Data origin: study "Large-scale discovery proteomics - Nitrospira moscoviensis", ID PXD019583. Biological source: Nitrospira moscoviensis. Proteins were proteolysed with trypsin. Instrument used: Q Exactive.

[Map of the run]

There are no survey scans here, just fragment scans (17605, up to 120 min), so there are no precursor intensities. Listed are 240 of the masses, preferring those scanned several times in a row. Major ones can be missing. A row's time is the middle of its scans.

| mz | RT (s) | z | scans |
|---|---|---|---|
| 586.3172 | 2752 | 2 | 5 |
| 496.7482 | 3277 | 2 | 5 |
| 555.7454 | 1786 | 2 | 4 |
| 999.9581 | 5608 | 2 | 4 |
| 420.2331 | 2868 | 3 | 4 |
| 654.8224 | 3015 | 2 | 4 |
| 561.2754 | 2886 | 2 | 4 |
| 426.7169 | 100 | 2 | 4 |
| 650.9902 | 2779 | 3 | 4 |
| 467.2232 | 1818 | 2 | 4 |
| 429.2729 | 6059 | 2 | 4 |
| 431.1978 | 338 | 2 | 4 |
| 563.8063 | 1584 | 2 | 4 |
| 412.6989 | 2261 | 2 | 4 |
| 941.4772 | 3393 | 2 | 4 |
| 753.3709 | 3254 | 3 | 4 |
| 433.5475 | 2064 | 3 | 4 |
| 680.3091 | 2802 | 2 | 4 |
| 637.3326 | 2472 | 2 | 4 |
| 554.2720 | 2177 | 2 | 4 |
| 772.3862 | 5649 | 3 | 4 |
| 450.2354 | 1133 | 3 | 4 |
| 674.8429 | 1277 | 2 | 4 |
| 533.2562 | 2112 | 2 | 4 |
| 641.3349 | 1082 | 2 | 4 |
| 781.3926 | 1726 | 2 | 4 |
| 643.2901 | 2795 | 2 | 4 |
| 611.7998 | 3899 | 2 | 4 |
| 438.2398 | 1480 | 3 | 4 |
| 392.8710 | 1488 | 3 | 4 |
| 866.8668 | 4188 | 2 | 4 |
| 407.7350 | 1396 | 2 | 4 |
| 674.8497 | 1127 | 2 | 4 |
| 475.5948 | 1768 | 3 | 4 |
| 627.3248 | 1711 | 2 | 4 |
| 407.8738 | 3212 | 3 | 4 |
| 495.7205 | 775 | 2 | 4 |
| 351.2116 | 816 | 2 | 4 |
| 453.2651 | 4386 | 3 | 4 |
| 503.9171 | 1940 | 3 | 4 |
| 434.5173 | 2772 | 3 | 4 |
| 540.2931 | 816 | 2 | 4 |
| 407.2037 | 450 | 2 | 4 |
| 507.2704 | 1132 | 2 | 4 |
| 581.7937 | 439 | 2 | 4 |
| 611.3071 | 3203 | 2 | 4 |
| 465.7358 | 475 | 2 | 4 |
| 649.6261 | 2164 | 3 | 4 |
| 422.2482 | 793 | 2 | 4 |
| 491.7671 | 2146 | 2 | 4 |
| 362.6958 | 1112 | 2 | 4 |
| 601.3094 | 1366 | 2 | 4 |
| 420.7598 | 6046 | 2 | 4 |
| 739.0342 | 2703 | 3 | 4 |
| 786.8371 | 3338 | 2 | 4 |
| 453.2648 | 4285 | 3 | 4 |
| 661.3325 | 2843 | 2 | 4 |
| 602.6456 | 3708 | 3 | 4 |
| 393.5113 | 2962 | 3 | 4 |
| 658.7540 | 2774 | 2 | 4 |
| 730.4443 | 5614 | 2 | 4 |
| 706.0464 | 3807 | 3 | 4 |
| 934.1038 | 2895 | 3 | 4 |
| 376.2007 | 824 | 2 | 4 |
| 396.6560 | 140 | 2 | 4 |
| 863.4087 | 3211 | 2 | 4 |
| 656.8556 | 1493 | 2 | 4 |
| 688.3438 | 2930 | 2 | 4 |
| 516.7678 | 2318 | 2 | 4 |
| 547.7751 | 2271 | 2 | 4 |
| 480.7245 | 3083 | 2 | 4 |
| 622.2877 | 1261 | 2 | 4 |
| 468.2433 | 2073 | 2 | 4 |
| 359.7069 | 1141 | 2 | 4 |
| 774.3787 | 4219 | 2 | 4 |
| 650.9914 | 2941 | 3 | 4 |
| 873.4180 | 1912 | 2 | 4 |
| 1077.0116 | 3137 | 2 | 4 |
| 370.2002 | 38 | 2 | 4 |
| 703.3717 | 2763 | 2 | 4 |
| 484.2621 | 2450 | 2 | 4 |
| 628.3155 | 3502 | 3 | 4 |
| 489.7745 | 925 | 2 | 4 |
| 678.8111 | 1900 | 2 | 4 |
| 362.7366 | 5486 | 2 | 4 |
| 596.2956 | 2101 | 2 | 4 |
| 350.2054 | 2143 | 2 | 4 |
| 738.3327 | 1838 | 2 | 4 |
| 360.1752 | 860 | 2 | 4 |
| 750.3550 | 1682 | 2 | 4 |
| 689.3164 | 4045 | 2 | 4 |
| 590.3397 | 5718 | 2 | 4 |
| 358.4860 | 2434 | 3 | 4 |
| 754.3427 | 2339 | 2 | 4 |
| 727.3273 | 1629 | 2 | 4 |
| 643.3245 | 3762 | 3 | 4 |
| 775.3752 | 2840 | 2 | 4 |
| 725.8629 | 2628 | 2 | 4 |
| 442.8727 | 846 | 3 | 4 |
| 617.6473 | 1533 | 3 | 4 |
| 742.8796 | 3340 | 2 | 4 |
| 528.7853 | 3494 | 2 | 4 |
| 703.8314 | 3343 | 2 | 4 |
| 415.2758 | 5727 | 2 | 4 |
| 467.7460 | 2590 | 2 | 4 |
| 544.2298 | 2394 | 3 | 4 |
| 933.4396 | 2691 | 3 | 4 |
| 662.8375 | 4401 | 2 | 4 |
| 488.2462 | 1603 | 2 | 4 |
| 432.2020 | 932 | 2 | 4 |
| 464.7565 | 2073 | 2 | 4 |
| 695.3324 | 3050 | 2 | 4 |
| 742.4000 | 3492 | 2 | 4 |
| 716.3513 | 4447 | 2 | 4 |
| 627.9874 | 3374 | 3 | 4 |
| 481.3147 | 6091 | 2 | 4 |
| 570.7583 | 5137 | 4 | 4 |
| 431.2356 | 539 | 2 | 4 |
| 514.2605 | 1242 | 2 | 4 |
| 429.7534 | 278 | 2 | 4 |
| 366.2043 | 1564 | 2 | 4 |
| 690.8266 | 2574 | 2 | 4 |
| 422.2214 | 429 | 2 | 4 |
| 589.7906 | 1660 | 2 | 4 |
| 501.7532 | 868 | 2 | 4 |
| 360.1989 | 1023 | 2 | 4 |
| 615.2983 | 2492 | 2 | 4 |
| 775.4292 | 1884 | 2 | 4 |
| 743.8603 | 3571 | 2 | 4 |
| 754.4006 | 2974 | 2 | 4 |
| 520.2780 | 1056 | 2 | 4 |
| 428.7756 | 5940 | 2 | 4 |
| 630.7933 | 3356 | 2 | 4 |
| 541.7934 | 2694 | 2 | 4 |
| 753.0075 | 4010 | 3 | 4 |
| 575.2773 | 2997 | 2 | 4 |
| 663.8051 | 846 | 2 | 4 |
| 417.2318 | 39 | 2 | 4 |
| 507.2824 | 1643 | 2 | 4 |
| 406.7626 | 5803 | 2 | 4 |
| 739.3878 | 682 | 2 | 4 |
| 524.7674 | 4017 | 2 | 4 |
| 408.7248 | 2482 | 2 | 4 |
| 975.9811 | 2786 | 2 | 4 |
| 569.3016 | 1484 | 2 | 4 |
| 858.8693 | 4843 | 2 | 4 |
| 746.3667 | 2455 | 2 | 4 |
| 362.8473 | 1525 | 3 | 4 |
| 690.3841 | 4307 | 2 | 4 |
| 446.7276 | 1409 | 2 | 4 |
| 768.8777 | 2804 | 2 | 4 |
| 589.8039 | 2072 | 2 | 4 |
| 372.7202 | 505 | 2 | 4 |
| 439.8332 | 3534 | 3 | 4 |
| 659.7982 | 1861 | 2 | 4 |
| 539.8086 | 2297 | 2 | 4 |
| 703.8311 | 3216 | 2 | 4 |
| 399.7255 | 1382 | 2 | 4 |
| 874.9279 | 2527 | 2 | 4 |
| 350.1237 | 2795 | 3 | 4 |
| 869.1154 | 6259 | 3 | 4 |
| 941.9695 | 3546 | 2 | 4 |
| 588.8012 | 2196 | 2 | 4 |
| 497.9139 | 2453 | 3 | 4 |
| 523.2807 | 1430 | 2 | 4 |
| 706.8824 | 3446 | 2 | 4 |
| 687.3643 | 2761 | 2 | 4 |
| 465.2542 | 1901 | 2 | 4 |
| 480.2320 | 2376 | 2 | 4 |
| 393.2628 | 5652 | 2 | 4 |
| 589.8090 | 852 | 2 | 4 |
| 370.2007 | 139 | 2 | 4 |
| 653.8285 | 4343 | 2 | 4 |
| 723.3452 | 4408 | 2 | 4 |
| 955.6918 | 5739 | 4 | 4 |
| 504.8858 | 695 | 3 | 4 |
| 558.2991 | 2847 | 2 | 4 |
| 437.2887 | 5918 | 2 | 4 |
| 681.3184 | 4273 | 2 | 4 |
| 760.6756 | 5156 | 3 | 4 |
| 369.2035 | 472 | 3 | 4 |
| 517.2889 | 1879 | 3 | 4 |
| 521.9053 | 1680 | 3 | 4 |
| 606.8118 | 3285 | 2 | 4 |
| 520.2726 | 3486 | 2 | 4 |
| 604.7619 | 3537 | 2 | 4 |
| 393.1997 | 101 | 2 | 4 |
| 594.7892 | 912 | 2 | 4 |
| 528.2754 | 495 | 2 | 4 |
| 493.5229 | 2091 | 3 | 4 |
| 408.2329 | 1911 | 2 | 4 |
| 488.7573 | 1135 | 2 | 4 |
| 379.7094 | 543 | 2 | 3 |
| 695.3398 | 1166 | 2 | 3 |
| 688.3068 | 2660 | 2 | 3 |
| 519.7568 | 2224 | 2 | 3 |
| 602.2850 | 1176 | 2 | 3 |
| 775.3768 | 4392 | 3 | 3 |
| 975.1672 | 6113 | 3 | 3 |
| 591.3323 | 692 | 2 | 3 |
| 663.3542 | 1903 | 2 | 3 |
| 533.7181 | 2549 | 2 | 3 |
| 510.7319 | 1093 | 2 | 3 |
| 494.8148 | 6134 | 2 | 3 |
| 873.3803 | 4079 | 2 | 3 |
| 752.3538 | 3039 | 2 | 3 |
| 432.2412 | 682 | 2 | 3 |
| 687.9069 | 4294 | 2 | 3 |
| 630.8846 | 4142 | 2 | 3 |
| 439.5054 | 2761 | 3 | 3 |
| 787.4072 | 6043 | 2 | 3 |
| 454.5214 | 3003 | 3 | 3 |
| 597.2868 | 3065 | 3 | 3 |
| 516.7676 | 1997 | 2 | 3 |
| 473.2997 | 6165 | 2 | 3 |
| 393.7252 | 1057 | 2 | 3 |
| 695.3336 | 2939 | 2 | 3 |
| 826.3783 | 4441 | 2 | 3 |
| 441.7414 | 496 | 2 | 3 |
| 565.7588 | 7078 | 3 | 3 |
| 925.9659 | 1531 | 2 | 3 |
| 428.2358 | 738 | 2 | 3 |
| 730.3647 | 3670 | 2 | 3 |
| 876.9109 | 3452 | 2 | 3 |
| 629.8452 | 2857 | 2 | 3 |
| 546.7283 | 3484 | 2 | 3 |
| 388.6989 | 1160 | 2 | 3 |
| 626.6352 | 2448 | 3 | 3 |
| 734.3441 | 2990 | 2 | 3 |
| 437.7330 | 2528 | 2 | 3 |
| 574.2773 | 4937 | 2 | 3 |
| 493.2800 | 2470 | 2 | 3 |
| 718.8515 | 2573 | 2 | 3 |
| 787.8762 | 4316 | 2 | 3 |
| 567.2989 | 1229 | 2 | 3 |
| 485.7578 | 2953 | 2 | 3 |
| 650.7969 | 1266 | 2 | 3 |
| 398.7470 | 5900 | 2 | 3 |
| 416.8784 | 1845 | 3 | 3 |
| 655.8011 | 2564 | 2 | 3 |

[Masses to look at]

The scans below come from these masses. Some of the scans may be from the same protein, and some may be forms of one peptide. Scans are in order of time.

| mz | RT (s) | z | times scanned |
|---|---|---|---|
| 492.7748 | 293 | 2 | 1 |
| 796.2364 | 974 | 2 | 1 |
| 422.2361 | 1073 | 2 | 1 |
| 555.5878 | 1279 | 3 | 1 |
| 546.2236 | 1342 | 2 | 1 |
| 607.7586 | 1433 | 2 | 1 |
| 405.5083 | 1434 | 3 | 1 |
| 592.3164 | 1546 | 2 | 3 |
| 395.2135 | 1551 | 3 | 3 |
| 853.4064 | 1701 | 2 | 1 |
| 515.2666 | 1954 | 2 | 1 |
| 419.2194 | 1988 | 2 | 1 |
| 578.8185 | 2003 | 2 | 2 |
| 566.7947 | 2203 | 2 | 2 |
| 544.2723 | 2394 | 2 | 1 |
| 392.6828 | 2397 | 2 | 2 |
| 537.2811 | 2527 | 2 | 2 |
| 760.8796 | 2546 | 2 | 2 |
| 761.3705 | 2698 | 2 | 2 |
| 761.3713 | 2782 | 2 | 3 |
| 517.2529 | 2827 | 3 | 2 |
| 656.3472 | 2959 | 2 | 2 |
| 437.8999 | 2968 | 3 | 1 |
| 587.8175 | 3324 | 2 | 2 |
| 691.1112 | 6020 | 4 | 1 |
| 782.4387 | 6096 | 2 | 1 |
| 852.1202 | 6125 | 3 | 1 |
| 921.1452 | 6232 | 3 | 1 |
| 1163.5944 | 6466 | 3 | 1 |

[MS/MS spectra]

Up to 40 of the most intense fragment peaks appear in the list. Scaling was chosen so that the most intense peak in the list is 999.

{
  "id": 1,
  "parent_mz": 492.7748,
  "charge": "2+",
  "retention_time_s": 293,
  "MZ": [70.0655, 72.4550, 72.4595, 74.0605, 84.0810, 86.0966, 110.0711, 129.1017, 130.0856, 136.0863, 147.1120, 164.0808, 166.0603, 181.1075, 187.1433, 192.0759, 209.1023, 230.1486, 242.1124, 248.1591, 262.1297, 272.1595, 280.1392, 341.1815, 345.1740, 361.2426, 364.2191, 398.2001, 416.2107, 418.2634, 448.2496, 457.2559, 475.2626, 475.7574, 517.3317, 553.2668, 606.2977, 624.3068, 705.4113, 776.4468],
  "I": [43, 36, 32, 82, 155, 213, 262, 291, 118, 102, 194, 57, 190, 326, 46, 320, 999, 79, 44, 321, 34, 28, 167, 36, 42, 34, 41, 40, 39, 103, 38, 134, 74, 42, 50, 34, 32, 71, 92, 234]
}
Sequence: AHASTVGITK (99%)
Explained peaks: 74.0605 = T immonium, 84.0810 = K-NH3 immonium, 86.0966 = L/I immonium, 110.0711 = H immonium, 129.1017 = y1-H2O, 130.0856 = y1-NH3, 147.1120 = y1, 181.1075 = a2, 209.1023 = b2, 230.1486 = y2-H2O, 248.1591 = y2, 262.1297 = b3-H2O, 272.1595 = int. GIT, 280.1392 = b3, 345.1740 = int. STVG, 361.2426 = y3, 418.2634 = y4, 448.2496 = y9-H2O²⁺, 457.2559 = y9²⁺, 517.3317 = y5, 606.2977 = b7-H2O, 624.3068 = b7, 705.4113 = y7, 776.4468 = y8

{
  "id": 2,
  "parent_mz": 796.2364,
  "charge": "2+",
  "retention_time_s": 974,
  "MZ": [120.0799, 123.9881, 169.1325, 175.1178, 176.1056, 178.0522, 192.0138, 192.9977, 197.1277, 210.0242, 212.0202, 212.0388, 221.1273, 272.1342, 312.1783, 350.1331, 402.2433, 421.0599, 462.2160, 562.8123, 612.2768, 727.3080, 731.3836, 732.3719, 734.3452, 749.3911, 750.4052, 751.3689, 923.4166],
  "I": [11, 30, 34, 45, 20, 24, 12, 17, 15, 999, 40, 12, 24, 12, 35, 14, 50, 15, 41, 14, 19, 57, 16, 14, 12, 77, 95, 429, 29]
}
Sequence: unassigned

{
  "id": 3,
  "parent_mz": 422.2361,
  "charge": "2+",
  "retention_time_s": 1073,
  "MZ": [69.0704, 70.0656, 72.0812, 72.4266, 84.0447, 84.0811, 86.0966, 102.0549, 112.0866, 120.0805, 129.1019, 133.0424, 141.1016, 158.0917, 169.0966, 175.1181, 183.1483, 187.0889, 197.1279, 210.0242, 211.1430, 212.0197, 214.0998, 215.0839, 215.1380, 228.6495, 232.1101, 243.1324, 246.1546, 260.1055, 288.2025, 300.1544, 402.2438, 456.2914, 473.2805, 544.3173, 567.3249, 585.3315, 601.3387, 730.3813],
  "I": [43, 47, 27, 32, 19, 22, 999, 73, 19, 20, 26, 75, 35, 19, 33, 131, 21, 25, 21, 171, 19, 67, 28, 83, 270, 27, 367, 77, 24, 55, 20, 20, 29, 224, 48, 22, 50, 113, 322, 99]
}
Sequence: IEGAANLR (99%)
Explained peaks: 84.0447 = E-H2O immonium, 86.0966 = L/I immonium, 102.0549 = E immonium, 112.0866 = R-NH3 immonium, 158.0917 = y1-NH3, 175.1181 = y1, 215.1380 = a2, 243.1324 = b2, 288.2025 = y2, 300.1544 = b3, 402.2438 = y3, 473.2805 = y4, 544.3173 = y5, 601.3387 = y6, 730.3813 = y7

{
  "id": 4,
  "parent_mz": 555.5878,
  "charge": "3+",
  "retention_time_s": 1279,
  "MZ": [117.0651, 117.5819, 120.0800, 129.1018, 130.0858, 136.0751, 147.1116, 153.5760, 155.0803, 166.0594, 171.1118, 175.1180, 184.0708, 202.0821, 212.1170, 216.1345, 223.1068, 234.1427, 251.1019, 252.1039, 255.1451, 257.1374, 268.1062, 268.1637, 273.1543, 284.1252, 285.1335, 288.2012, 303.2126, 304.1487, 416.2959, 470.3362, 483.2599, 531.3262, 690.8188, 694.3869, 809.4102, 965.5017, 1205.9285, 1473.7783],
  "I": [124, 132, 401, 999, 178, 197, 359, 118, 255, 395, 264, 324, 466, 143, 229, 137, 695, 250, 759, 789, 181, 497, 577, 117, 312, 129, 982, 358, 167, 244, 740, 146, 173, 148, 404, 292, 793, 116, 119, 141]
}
Sequence: FHPGEEKNDETFSK (60%)
Explained peaks: 120.0800 = F immonium, 129.1018 = y1-H2O, 130.0858 = y1-NH3, 147.1116 = y1, 216.1345 = y2-H2O, 234.1427 = y2, 257.1374 = a2, 284.1252 = int. PGE, 285.1335 = b2, 690.8188 = y12²⁺

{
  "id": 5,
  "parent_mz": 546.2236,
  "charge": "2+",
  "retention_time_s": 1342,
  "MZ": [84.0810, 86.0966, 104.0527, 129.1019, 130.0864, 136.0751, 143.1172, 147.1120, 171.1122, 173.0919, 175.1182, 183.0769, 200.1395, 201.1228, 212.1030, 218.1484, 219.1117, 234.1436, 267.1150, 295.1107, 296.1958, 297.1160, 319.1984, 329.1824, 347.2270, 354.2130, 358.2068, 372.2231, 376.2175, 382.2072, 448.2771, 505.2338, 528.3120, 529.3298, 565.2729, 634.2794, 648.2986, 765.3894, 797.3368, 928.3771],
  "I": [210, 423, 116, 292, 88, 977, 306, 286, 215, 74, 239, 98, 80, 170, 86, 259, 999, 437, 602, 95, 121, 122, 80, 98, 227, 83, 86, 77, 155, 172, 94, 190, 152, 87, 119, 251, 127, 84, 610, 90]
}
Sequence: YMYEESNR (99%)
Explained peaks: 104.0527 = M immonium, 136.0751 = Y immonium, 175.1182 = y1, 267.1150 = a2, 295.1107 = b2, 505.2338 = y4, 634.2794 = y5, 797.3368 = y6, 928.3771 = y7

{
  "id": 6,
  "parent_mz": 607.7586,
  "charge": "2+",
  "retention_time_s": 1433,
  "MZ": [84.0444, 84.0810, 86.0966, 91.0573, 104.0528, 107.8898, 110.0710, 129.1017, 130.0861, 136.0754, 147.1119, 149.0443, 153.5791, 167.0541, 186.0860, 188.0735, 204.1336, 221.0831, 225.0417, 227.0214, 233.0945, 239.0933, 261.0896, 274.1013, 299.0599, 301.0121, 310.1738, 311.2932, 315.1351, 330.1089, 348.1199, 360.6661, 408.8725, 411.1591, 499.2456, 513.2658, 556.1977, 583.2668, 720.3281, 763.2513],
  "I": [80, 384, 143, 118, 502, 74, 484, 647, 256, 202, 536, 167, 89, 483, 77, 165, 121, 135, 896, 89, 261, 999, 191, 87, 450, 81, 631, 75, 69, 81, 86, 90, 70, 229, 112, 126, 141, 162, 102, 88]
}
Sequence: MESFHSADYK (99%)
Explained peaks: 84.0444 = E-H2O immonium, 84.0810 = K-NH3 immonium, 104.0528 = M immonium, 110.0710 = H immonium, 129.1017 = y1-H2O, 130.0861 = y1-NH3, 136.0754 = Y immonium, 147.1119 = y1, 233.0945 = a2, 261.0896 = b2, 274.1013 = int. SAD, 310.1738 = y2, 330.1089 = b3-H2O, 348.1199 = b3, 360.6661 = y6²⁺, 411.1591 = int. HSAD, 583.2668 = y5, 720.3281 = y6

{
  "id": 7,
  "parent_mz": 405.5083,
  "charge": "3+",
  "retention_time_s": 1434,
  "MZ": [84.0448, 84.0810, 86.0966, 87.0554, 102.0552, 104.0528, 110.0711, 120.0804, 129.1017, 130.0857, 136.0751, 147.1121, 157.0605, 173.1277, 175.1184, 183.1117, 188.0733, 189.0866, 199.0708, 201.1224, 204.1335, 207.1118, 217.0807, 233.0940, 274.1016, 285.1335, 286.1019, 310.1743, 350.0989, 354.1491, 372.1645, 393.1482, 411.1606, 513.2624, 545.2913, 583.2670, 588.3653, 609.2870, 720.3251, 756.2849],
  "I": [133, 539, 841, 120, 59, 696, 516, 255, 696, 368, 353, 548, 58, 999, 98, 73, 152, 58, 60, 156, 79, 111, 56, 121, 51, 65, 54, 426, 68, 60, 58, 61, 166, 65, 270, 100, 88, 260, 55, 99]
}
The same neutral mass as scan 6, in a different charge state and at about the same time. The peaks in common include scan 6's y1, y2, y5 and y6.
Sequence: MESFHSADYK (90%)
Explained peaks: 84.0448 = E-H2O immonium, 84.0810 = K-NH3 immonium, 102.0552 = E immonium, 104.0528 = M immonium, 110.0711 = H immonium, 120.0804 = F immonium, 129.1017 = y1-H2O, 130.0857 = y1-NH3, 136.0751 = Y immonium, 147.1121 = y1, 233.0940 = a2, 274.1016 = int. SAD, 310.1743 = y2, 372.1645 = int. SFH, 411.1606 = int. HSAD, 583.2670 = y5, 720.3251 = y6

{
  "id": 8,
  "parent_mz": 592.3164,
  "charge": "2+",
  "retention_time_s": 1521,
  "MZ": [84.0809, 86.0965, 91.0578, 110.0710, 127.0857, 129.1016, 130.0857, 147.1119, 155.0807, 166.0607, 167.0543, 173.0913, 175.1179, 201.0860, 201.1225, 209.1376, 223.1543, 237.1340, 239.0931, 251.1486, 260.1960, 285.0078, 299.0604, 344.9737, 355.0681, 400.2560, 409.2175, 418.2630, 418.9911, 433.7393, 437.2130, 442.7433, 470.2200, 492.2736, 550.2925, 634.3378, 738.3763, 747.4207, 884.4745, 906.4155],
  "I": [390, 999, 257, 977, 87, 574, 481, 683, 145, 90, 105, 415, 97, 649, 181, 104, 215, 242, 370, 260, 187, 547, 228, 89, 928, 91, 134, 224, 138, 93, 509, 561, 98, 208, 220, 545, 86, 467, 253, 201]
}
Sequence: AEVHITDGTIK (99%)
Explained peaks: 84.0809 = K-NH3 immonium, 86.0965 = L/I immonium, 110.0710 = H immonium, 129.1016 = y1-H2O, 130.0857 = y1-NH3, 147.1119 = y1, 173.0913 = a2, 201.0860 = b2, 209.1376 = int. VH-CO, 223.1543 = int. HI-CO, 237.1340 = int. VH, 251.1486 = int. HI, 260.1960 = y2, 400.2560 = y4-H2O, 409.2175 = a4, 418.2630 = y4, 433.7393 = y8-H2O²⁺, 437.2130 = b4, 442.7433 = y8²⁺, 492.2736 = y9²⁺, 550.2925 = b5, 634.3378 = y6, 747.4207 = y7, 884.4745 = y8, 906.4155 = b9-H2O

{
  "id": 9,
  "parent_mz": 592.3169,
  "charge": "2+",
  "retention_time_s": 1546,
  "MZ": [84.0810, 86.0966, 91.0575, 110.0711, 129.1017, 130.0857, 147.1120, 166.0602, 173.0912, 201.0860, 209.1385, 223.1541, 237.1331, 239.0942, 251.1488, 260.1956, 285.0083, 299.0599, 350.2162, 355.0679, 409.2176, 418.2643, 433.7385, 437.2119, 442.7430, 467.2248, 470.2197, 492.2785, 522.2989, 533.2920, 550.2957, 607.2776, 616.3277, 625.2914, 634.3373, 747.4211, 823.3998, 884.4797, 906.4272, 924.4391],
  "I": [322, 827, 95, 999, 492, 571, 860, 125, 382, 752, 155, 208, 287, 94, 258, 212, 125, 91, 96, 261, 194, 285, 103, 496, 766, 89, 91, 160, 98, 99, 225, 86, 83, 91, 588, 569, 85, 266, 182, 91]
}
Same precursor as scan 8 and at about the same time. Shared peaks include scan 8's y1, y2, y4, y6, y7, y8, y8²⁺ and y9²⁺.
Sequence: AEVHITDGTIK (99%)
Explained peaks: 84.0810 = K-NH3 immonium, 86.0966 = L/I immonium, 110.0711 = H immonium, 129.1017 = y1-H2O, 130.0857 = y1-NH3, 147.1120 = y1, 173.0912 = a2, 201.0860 = b2, 209.1385 = int. VH-CO, 223.1541 = int. HI-CO, 237.1331 = int. VH, 251.1488 = int. HI, 260.1956 = y2, 350.2162 = int. VHI, 409.2176 = a4, 418.2643 = y4, 433.7385 = y8-H2O²⁺, 437.2119 = b4, 442.7430 = y8²⁺, 467.2248 = int. HITD, 492.2785 = y9²⁺, 522.2989 = a5, 533.2920 = y5, 550.2957 = b5, 616.3277 = y6-H2O, 634.3373 = y6, 747.4211 = y7, 884.4797 = y8, 906.4272 = b9-H2O, 924.4391 = b9

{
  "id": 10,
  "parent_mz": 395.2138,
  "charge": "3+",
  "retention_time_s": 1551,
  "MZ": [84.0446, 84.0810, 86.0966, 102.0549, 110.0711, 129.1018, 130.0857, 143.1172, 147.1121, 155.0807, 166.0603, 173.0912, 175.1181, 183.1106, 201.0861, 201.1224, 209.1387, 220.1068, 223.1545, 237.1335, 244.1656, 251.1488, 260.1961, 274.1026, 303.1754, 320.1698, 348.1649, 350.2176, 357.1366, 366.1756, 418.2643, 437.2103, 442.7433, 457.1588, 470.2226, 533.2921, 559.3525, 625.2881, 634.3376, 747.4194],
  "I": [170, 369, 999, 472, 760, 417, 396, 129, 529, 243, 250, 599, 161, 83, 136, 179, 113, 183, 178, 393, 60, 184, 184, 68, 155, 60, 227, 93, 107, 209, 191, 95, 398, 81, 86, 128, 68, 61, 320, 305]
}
The same neutral mass as scan 9, at another charge and at about the same time. The peaks in common include that scan's b4, y1, y2, y4, y5, y6, y7 and y8²⁺.
Sequence: AEVHITDGTIK (99%)
Explained peaks: 84.0446 = E-H2O immonium, 84.0810 = K-NH3 immonium, 86.0966 = L/I immonium, 102.0549 = E immonium, 110.0711 = H immonium, 129.1018 = y1-H2O, 130.0857 = y1-NH3, 147.1121 = y1, 173.0912 = a2, 201.0861 = b2, 201.1224 = y4-NH3²⁺, 209.1387 = int. VH-CO, 223.1545 = int. HI-CO, 237.1335 = int. VH, 251.1488 = int. HI, 260.1961 = y2, 274.1026 = int. TDG, 348.1649 = int. EVH-H2O, 350.2176 = int. VHI, 366.1756 = int. EVH, 418.2643 = y4, 437.2103 = b4, 442.7433 = y8²⁺, 533.2921 = y5, 634.3376 = y6, 747.4194 = y7

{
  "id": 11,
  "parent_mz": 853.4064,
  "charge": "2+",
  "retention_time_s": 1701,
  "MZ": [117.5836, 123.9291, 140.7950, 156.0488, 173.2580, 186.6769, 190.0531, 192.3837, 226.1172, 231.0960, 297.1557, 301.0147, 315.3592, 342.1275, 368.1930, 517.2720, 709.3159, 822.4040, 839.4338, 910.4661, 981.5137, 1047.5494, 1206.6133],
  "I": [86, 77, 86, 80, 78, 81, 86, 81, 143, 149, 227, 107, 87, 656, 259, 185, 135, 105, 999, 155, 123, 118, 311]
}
Sequence: SAPEDPQAAPPQPSSAR (90%)
Explained peaks: 226.1172 = int. PQ, 297.1557 = int. PQA, 342.1275 = int. PED, 368.1930 = int. PQAA, 517.2720 = y5, 822.4040 = y8-NH3, 839.4338 = y8, 910.4661 = y9, 981.5137 = y10, 1206.6133 = y12

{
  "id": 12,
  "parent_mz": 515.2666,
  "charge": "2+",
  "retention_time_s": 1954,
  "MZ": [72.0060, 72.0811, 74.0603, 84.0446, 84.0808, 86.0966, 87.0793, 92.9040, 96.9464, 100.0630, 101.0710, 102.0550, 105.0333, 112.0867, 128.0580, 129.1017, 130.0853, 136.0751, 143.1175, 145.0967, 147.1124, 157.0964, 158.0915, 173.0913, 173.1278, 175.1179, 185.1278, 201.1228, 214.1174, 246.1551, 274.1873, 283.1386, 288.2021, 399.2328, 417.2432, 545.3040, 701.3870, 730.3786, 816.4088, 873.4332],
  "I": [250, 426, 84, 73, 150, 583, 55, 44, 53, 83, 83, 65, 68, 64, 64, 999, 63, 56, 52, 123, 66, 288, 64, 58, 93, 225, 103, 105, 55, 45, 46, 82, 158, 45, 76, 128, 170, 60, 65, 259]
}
Sequence: GVGDGVQELR (99%)
Explained peaks: 72.0811 = V immonium, 84.0446 = E-H2O immonium, 86.0966 = L/I immonium, 101.0710 = Q immonium, 102.0550 = E immonium, 112.0867 = R-NH3 immonium, 129.1017 = a2, 157.0964 = b2, 158.0915 = y1-NH3, 175.1179 = y1, 214.1174 = b3, 288.2021 = y2, 399.2328 = y3-H2O, 417.2432 = y3, 545.3040 = y4, 701.3870 = y6, 816.4088 = y7, 873.4332 = y8

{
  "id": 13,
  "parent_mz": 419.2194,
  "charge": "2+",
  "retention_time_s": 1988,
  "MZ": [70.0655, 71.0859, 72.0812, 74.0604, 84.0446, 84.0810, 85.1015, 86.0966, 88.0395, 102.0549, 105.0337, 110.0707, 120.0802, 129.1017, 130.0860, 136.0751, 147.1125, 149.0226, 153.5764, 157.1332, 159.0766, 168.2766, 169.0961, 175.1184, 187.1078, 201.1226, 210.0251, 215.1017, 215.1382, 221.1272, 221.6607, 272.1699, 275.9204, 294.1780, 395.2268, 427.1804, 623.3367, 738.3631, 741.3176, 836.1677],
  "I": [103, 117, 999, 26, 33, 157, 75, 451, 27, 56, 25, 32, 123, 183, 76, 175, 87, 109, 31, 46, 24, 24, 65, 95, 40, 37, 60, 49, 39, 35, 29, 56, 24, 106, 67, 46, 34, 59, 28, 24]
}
Sequence: VDDLTFK (99%)
Explained peaks: 72.0812 = V immonium, 74.0604 = T immonium, 84.0810 = K-NH3 immonium, 86.0966 = L/I immonium, 88.0395 = D immonium, 120.0802 = F immonium, 129.1017 = y1-H2O, 130.0860 = y1-NH3, 147.1125 = y1, 187.1078 = a2, 215.1017 = b2, 215.1382 = int. LT, 294.1780 = y2, 395.2268 = y3, 623.3367 = y5, 738.3631 = y6

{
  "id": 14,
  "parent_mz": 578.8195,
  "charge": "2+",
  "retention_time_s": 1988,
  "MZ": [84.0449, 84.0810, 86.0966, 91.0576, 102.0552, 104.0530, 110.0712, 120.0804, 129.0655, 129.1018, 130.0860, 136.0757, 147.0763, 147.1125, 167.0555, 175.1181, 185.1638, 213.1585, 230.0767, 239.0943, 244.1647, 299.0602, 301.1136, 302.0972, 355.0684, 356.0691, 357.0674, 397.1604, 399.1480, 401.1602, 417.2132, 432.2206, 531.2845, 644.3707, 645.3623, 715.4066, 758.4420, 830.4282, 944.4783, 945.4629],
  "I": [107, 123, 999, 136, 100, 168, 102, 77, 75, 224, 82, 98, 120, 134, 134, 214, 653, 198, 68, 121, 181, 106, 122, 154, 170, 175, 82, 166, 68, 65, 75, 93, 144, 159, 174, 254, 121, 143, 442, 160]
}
Sequence: IVNDALVQER (99%)
Explained peaks: 84.0449 = E-H2O immonium, 86.0966 = L/I immonium, 102.0552 = E immonium, 175.1181 = y1, 185.1638 = a2, 213.1585 = b2, 230.0767 = int. ND, 301.1136 = int. NDA, 432.2206 = y3, 531.2845 = y4, 644.3707 = y5, 715.4066 = y6, 830.4282 = y7, 944.4783 = y8

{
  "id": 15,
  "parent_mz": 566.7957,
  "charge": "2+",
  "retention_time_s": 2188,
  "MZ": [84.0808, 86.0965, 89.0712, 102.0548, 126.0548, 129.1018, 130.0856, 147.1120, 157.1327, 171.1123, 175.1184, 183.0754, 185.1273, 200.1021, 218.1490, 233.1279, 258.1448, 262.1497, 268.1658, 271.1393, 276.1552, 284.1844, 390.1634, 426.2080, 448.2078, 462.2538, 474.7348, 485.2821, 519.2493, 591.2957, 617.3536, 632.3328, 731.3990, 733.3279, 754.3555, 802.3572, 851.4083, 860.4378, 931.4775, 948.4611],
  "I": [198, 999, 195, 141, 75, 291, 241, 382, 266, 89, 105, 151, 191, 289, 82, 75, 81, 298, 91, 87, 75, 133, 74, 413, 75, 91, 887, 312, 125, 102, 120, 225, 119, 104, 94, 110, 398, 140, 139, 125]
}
Sequence: LAPPYESVEK (99%)
Explained peaks: 84.0808 = K-NH3 immonium, 86.0965 = L/I immonium, 102.0548 = E immonium, 129.1018 = y1-H2O, 130.0856 = y1-NH3, 147.1120 = y1, 157.1327 = a2, 185.1273 = b2, 258.1448 = y2-H2O, 276.1552 = y2, 390.1634 = int. PYE, 426.2080 = y7²⁺, 462.2538 = y4, 474.7348 = y8²⁺, 591.2957 = y5, 754.3555 = y6, 851.4083 = y7, 948.4611 = y8
Probable second peptide in the scan: AQAAGDLESLR [z=2] - 175.1184 = y1, 200.1021 = b2, 271.1393 = b3, 617.3536 = y5, 860.4378 = y8, 931.4775 = y9

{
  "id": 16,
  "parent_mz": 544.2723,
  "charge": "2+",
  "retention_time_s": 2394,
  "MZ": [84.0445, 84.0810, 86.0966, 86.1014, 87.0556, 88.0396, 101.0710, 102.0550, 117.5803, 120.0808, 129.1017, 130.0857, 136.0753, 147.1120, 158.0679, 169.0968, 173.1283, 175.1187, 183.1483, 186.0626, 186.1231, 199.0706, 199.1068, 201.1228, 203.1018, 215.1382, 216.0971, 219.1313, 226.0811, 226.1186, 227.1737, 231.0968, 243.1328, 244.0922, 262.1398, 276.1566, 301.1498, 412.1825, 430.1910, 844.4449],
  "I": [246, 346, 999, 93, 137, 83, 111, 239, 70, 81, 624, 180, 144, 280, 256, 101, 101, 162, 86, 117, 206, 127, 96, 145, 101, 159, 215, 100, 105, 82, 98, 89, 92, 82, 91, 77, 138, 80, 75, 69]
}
Sequence: NEPTWLAEK (90%)
Explained peaks: 84.0445 = E-H2O immonium, 84.0810 = K-NH3 immonium, 86.0966 = L/I immonium, 87.0556 = a1, 102.0550 = E immonium, 129.1017 = y1-H2O, 130.0857 = y1-NH3, 147.1120 = y1, 216.0971 = a2, 226.0811 = b2-H2O, 244.0922 = b2, 276.1566 = y2, 844.4449 = y7

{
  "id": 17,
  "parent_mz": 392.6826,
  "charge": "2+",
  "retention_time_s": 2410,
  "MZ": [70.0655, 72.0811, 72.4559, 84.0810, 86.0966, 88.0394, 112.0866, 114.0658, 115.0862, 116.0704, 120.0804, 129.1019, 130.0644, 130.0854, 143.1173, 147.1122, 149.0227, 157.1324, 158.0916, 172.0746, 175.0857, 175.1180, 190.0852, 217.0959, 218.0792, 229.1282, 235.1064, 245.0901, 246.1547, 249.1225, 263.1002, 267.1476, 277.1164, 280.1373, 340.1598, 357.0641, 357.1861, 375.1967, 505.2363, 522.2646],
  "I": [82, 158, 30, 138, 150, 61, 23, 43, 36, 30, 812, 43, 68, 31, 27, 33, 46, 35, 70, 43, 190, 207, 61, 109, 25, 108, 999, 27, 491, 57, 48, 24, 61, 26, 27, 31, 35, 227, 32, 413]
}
Sequence: not identified

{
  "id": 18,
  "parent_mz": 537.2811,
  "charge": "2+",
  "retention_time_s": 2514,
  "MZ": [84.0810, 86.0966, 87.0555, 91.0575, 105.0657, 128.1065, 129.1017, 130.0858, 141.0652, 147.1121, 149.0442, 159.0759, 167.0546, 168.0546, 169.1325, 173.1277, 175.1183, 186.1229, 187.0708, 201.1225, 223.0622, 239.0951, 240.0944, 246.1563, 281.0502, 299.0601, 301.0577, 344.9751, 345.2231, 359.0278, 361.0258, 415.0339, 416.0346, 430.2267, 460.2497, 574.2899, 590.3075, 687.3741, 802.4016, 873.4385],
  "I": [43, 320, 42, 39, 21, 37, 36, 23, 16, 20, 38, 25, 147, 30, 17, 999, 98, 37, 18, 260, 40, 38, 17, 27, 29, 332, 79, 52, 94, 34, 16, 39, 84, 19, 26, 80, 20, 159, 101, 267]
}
Sequence: SIADLNDVAR (99%)
Explained peaks: 86.0966 = L/I immonium, 87.0555 = N immonium, 159.0759 = int. AD-CO, 173.1277 = a2, 175.1183 = y1, 187.0708 = int. AD, 201.1225 = b2, 246.1563 = y2, 345.2231 = y3, 460.2497 = y4, 574.2899 = y5, 687.3741 = y6, 802.4016 = y7, 873.4385 = y8

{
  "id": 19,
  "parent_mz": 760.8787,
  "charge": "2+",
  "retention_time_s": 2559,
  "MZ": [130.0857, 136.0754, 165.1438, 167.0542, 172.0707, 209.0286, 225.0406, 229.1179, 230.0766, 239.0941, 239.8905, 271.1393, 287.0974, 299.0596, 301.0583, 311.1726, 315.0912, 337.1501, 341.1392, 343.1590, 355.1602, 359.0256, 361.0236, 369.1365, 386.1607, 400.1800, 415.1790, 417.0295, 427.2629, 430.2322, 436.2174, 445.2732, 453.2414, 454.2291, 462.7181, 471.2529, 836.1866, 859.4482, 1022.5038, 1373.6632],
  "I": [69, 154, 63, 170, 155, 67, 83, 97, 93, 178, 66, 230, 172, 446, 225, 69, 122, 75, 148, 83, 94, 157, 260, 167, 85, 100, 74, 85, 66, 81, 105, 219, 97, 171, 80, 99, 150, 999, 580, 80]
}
Sequence: LDNGVYPSTEQGLK (90%)
Explained peaks: 130.0857 = y1-NH3, 136.0754 = Y immonium, 229.1179 = b2, 271.1393 = int. NGV, 287.0974 = int. DNG, 343.1590 = b3, 400.1800 = b4, 415.1790 = int. PSTE, 427.2629 = y4-H2O, 430.2322 = y8²⁺, 445.2732 = y4, 859.4482 = y8, 1022.5038 = y9

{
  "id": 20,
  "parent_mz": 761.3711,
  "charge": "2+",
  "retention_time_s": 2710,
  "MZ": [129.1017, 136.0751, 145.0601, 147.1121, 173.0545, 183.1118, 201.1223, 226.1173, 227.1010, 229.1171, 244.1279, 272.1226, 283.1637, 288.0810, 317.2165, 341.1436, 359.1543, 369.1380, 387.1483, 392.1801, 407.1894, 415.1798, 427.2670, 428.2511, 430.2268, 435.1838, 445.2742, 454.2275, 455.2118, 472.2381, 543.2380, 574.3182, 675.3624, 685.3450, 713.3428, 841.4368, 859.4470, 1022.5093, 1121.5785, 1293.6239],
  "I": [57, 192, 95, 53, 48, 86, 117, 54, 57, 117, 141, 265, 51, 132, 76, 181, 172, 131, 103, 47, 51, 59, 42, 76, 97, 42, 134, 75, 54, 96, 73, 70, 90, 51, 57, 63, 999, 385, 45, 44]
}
Relative to scan 19, the neutral mass is about 0.98 Da heavier. The peaks in common include scan 19's b2, y4, y8, y8²⁺ and y9.
Sequence: LDN(deam)GVYPSTEQGLK (98%)
Explained peaks: 129.1017 = y1-H2O, 136.0751 = Y immonium, 145.0601 = int. N(deam)G-CO, 147.1121 = y1, 173.0545 = int. N(deam)G, 201.1223 = a2, 229.1171 = b2, 272.1226 = int. N(deam)GV, 288.0810 = int. DN(deam)G, 317.2165 = y3, 341.1436 = int. TEQ-H2O, 359.1543 = int. TEQ, 387.1483 = int. DN(deam)GV, 415.1798 = int. PSTE, 427.2670 = y4-H2O, 428.2511 = y4-NH3, 430.2268 = y8²⁺, 435.1838 = int. N(deam)GVY, 445.2742 = y4, 543.2380 = int. PSTEQ, 574.3182 = y5, 675.3624 = y6, 841.4368 = y8-H2O, 859.4470 = y8, 1022.5093 = y9, 1121.5785 = y10, 1293.6239 = y12

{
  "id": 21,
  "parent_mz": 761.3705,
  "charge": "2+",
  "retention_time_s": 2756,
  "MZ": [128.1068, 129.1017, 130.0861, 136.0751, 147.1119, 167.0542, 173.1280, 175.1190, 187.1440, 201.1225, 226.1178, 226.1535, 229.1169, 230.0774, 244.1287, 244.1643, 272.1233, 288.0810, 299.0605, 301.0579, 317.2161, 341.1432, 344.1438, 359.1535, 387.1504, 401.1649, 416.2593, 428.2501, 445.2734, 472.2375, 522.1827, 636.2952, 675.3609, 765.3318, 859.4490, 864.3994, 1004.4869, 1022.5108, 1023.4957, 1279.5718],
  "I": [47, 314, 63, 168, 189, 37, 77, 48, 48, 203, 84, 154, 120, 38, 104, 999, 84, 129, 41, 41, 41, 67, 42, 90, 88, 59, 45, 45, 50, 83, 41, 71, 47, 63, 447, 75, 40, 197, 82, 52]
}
Same precursor as scan 20. Shared peaks include that scan's b2, y1, y3, y4, y6, y8 and y9.
Sequence: LDN(deam)GVYPSTEQGLK (99%)
Explained peaks: 129.1017 = y1-H2O, 130.0861 = y1-NH3, 136.0751 = Y immonium, 147.1119 = y1, 201.1225 = a2, 229.1169 = b2, 272.1233 = int. N(deam)GV, 288.0810 = int. DN(deam)G, 317.2161 = y3, 341.1432 = int. TEQ-H2O, 344.1438 = b3, 359.1535 = int. TEQ, 387.1504 = int. DN(deam)GV, 401.1649 = b4, 428.2501 = y4-NH3, 445.2734 = y4, 675.3609 = y6, 859.4490 = y8, 1004.4869 = y9-H2O, 1022.5108 = y9

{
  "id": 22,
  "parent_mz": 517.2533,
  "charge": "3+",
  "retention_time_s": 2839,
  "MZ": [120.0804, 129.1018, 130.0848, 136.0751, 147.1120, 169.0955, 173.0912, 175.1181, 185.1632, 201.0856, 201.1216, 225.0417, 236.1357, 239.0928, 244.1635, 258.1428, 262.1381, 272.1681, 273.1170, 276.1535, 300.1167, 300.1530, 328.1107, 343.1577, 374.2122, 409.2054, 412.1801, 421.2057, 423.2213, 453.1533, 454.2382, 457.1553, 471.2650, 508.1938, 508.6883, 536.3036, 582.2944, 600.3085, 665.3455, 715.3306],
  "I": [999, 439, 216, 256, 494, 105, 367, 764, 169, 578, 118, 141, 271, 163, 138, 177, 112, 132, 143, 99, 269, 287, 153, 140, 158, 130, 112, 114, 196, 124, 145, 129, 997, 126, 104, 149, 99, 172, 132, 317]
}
Sequence: AEVISSTFDEPAQR (99%)
Explained peaks: 120.0804 = F immonium, 169.0955 = int. PA, 173.0912 = a2, 175.1181 = y1, 201.0856 = b2, 201.1216 = int. IS, 236.1357 = y4²⁺, 300.1530 = b3, 374.2122 = y3, 454.2382 = y4-NH3, 471.2650 = y4, 582.2944 = y5-H2O, 600.3085 = y5, 715.3306 = y6

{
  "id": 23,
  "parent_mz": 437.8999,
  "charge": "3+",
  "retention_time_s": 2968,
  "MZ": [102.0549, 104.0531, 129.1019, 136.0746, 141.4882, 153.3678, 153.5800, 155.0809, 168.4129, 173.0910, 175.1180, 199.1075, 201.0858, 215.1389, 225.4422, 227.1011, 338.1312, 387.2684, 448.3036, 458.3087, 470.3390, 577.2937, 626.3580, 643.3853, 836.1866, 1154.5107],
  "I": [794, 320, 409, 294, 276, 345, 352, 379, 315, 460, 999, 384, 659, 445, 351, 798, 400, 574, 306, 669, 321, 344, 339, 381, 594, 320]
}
Sequence: AEEPEIGQALVR (90%)
Explained peaks: 102.0549 = E immonium, 173.0910 = a2, 175.1180 = y1, 201.0858 = b2, 387.2684 = y3, 458.3087 = y4, 626.3580 = y6-NH3, 643.3853 = y6

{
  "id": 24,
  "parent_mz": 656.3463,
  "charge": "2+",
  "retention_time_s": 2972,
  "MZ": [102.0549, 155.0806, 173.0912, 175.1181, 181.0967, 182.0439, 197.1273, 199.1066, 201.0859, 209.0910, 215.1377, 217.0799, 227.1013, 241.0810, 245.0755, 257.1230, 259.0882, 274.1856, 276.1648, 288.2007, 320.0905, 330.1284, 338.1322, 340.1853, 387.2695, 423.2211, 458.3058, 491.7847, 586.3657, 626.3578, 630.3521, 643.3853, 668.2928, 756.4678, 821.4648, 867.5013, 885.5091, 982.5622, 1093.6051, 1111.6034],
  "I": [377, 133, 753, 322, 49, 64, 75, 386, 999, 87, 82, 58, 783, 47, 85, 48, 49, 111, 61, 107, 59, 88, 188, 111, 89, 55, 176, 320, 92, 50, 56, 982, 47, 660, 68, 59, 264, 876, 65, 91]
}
The same neutral mass as scan 23, at another charge and at about the same time. The peaks in common include that scan's b2, y1, y3, y4 and y6.
Sequence: AEEPEIGQALVR (99%)
Explained peaks: 102.0549 = E immonium, 173.0912 = a2, 175.1181 = y1, 199.1066 = int. EP-CO, 201.0859 = b2, 209.0910 = int. EP-H2O, 227.1013 = int. EP, 257.1230 = int. GQA, 274.1856 = y2, 330.1284 = b3, 340.1853 = int. PEI, 387.2695 = y3, 458.3058 = y4, 491.7847 = y9²⁺, 586.3657 = y5, 626.3578 = y6-NH3, 643.3853 = y6, 756.4678 = y7, 867.5013 = y8-H2O, 885.5091 = y8, 982.5622 = y9, 1111.6034 = y10

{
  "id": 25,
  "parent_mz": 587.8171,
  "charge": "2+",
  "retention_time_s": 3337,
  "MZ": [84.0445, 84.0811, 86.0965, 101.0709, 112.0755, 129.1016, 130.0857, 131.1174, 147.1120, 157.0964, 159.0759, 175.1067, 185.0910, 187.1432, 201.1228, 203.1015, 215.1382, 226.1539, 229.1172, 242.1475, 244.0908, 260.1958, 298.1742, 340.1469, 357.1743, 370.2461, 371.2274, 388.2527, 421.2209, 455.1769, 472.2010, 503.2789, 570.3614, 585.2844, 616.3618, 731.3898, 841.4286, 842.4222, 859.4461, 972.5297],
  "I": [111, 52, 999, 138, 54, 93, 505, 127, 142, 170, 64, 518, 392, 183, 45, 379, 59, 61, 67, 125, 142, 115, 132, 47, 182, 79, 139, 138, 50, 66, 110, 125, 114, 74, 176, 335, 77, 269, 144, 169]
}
Sequence: TTLQDLDQLK (99%)
Explained peaks: 84.0445 = Q-NH3 immonium, 84.0811 = K-NH3 immonium, 86.0965 = L/I immonium, 101.0709 = Q immonium, 129.1016 = y1-H2O, 130.0857 = y1-NH3, 147.1120 = y1, 175.1067 = a2, 185.0910 = b2-H2O, 187.1432 = int. TL-CO, 201.1228 = int. DL-CO, 203.1015 = b2, 215.1382 = int. TL, 229.1172 = int. DL, 242.1475 = int. LQ, 244.0908 = int. QD, 260.1958 = y2, 298.1742 = b3-H2O, 357.1743 = int. LQD, 371.2274 = y3-NH3, 388.2527 = y3, 421.2209 = y7-H2O²⁺, 472.2010 = int. QDLD, 503.2789 = y4, 616.3618 = y5, 731.3898 = y6, 841.4286 = y7-H2O, 842.4222 = y7-NH3, 859.4461 = y7, 972.5297 = y8

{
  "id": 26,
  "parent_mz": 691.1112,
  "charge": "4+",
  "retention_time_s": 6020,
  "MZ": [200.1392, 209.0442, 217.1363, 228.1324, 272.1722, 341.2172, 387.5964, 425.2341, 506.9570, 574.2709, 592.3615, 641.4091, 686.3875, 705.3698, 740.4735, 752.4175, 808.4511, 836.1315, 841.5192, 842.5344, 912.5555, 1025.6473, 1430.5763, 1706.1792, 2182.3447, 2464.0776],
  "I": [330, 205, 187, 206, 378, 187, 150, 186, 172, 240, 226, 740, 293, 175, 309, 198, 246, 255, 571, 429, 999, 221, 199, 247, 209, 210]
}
Sequence: QVITFDGDGNVLMGMGTLATVGALKPR (90%)
Explained peaks: 200.1392 = a2, 228.1324 = b2, 272.1722 = y2, 341.2172 = b3, 425.2341 = b4-NH3, 592.3615 = y12²⁺, 641.4091 = y6, 686.3875 = y14²⁺, 740.4735 = y7, 808.4511 = y16²⁺, 841.5192 = y8, 912.5555 = y9, 1025.6473 = y10

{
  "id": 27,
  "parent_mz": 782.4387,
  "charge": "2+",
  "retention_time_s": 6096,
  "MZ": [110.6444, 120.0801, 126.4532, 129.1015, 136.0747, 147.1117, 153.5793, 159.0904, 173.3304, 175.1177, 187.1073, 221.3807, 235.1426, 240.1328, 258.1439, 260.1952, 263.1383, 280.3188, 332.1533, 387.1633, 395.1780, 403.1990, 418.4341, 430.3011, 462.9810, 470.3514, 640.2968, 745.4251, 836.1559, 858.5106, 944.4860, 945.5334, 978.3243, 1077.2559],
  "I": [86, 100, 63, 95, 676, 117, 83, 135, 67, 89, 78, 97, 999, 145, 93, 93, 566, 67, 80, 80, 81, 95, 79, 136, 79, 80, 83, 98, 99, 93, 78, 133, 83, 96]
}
Sequence: VYVSAVSLWEAVIK (99%)
Explained peaks: 129.1015 = y1-H2O, 136.0747 = Y immonium, 147.1117 = y1, 159.0904 = W immonium, 187.1073 = int. VS, 235.1426 = a2, 240.1328 = int. VSA-H2O, 258.1439 = int. VSA, 260.1952 = y2, 263.1383 = b2, 387.1633 = int. WEA, 430.3011 = y4, 745.4251 = y6, 858.5106 = y7, 945.5334 = y8

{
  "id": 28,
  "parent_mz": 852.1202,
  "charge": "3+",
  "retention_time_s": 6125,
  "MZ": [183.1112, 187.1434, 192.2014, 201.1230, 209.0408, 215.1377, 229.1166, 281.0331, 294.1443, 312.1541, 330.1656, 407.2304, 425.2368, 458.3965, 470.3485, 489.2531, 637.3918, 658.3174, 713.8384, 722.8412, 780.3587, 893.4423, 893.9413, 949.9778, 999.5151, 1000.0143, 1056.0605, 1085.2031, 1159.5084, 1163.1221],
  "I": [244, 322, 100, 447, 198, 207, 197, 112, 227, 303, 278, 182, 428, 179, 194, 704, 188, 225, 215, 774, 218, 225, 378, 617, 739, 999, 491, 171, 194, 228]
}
Sequence: EVTLIVLLIDERPEEVTDWQR as its M+1 isotope (99%)
Explained peaks: 187.1434 = int. TL-CO, 201.1230 = a2, 215.1377 = int. TL, 229.1166 = b2, 312.1541 = b3-H2O, 330.1656 = b3, 425.2368 = b4-H2O, 489.2531 = y3, 637.3918 = b6-H2O, 658.3174 = y10²⁺, 713.8384 = y11-H2O²⁺, 722.8412 = y11²⁺, 780.3587 = y12²⁺, 893.4423 = y14²⁺, 893.9413 = y14²⁺ M+1, 949.9778 = y15²⁺, 999.5151 = y16²⁺, 1000.0143 = y16²⁺ M+1, 1056.0605 = y17²⁺, 1163.1221 = y19²⁺

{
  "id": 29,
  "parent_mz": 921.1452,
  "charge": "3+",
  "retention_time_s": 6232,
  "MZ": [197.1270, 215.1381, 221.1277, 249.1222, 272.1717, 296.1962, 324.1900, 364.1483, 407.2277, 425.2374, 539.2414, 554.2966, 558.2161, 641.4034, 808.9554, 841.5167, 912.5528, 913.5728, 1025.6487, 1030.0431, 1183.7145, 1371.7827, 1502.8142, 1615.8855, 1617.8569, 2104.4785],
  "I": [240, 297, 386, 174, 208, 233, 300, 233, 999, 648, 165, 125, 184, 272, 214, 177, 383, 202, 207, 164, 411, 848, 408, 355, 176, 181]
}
Same neutral mass as scan 26, in a different charge state, but 4 min later. Shared peaks include that scan's y2, y6, y8, y9 and y10.
Sequence: QVITFDGDGNVLMGMGTLATVGALKPR (90%)
Explained peaks: 197.1270 = int. IT-H2O, 215.1381 = int. IT, 221.1277 = int. TF-CO, 249.1222 = int. TF, 272.1717 = y2, 324.1900 = b3-NH3, 364.1483 = int. TFD, 425.2374 = b4-NH3, 641.4034 = y6, 841.5167 = y8, 912.5528 = y9, 1025.6487 = y10, 1183.7145 = y12, 1371.7827 = y14, 1502.8142 = y15, 1615.8855 = y16

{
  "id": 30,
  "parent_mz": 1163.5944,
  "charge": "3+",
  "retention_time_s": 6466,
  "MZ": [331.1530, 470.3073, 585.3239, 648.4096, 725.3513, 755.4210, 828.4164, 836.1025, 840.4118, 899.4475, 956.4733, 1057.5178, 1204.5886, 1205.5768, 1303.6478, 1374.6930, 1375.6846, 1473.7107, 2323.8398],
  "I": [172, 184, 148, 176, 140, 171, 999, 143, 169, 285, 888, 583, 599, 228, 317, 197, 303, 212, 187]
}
Sequence: DGVSLLGIGDMGIGNTTAASALVAVFTGAPAEEVAGR as its M+1 isotope (90%)
Explained peaks: 585.3239 = b6, 755.4210 = b8, 828.4164 = y8, 899.4475 = y9, 956.4733 = y10, 1057.5178 = y11, 1204.5886 = y12, 1303.6478 = y13, 1374.6930 = y14, 1375.6846 = y14 M+1

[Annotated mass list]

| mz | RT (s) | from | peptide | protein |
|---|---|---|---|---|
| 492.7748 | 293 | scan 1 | AHASTVGITK | pgk |
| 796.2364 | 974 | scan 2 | no label | - |
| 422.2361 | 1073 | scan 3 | IEGAANLR | rho |
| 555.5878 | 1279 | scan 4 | FHPGEEKNDETFSK (uncertain) | pgk, if the peptide is right |
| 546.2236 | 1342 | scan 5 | YMYEESNR | fecA |
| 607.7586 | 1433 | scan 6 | MESFHSADYK | glk |
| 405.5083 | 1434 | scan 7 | MESFHSADYK | glk |
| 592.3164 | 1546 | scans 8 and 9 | AEVHITDGTIK | Uncharacterized protein (A0A0K2GF44) |
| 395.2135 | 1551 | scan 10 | AEVHITDGTIK | Uncharacterized protein (A0A0K2GF44) |
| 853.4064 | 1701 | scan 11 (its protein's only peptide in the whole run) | SAPEDPQAAPPQPSSAR | Uncharacterized protein (A0A0K2G8A7) (rests on one peptide) |
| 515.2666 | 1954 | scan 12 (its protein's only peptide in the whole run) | GVGDGVQELR | Addiction module killer protein (A0A0K2G8S4) (rests on one peptide) |
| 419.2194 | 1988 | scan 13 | VDDLTFK | fecA |
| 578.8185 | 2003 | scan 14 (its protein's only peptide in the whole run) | IVNDALVQER | Protein NO VEIN C-terminal domain-containing protein (A0A0K2GBY8) (rests on one peptide) |
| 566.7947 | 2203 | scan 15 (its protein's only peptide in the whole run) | LAPPYESVEK | Uncharacterized protein (A0A0K2G7L1) (rests on one peptide) |
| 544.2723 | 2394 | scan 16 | NEPTWLAEK | glk |
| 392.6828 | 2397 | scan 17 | no label | - |
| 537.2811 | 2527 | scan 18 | SIADLNDVAR | rho |
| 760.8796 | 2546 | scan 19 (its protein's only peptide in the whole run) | LDNGVYPSTEQGLK | gspG (rests on one peptide) |
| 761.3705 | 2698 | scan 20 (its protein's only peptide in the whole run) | LDN(deam)GVYPSTEQGLK | gspG (rests on one peptide) |
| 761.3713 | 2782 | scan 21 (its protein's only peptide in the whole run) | LDN(deam)GVYPSTEQGLK | gspG (rests on one peptide) |
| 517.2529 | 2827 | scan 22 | AEVISSTFDEPAQR | rho |
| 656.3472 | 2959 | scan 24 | AEEPEIGQALVR | merA |
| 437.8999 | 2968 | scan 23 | AEEPEIGQALVR | merA |
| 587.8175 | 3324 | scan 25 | TTLQDLDQLK | rpiA |
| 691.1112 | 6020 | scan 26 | QVITFDGDGNVLMGMGTLATVGALKPR | comE |
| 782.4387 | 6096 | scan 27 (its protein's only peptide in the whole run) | VYVSAVSLWEAVIK | PIN domain-containing protein (A0A0K2GE00) (rests on one peptide) |
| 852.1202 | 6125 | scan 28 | EVTLIVLLIDERPEEVTDWQR as its M+1 isotope | rho |
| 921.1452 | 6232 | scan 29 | QVITFDGDGNVLMGMGTLATVGALKPR | comE |
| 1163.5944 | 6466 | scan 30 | DGVSLLGIGDMGIGNTTAASALVAVFTGAPAEEVAGR as its M+1 isotope | cobT |

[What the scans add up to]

- Scans 3, 18, 22 and 28: 4 peptides of Transcription termination factor Rho (rho, A0A0K2G8R5). These scans cover residues 18-27, 31-38, 206-226 and 230-243 of its 423 residues.
- Scans 5 and 13: 2 peptides of Iron(III) dicitrate transport protein FecA (fecA, A0A0K2G9R9). These scans cover residues 284-290 and 444-451 of its 810 residues.
- Scans 6, 7 and 16: 2 peptides of Glucokinase (glk, A0A0K2G7X1). These scans cover residues 29-38 and 232-240 of its 355 residues.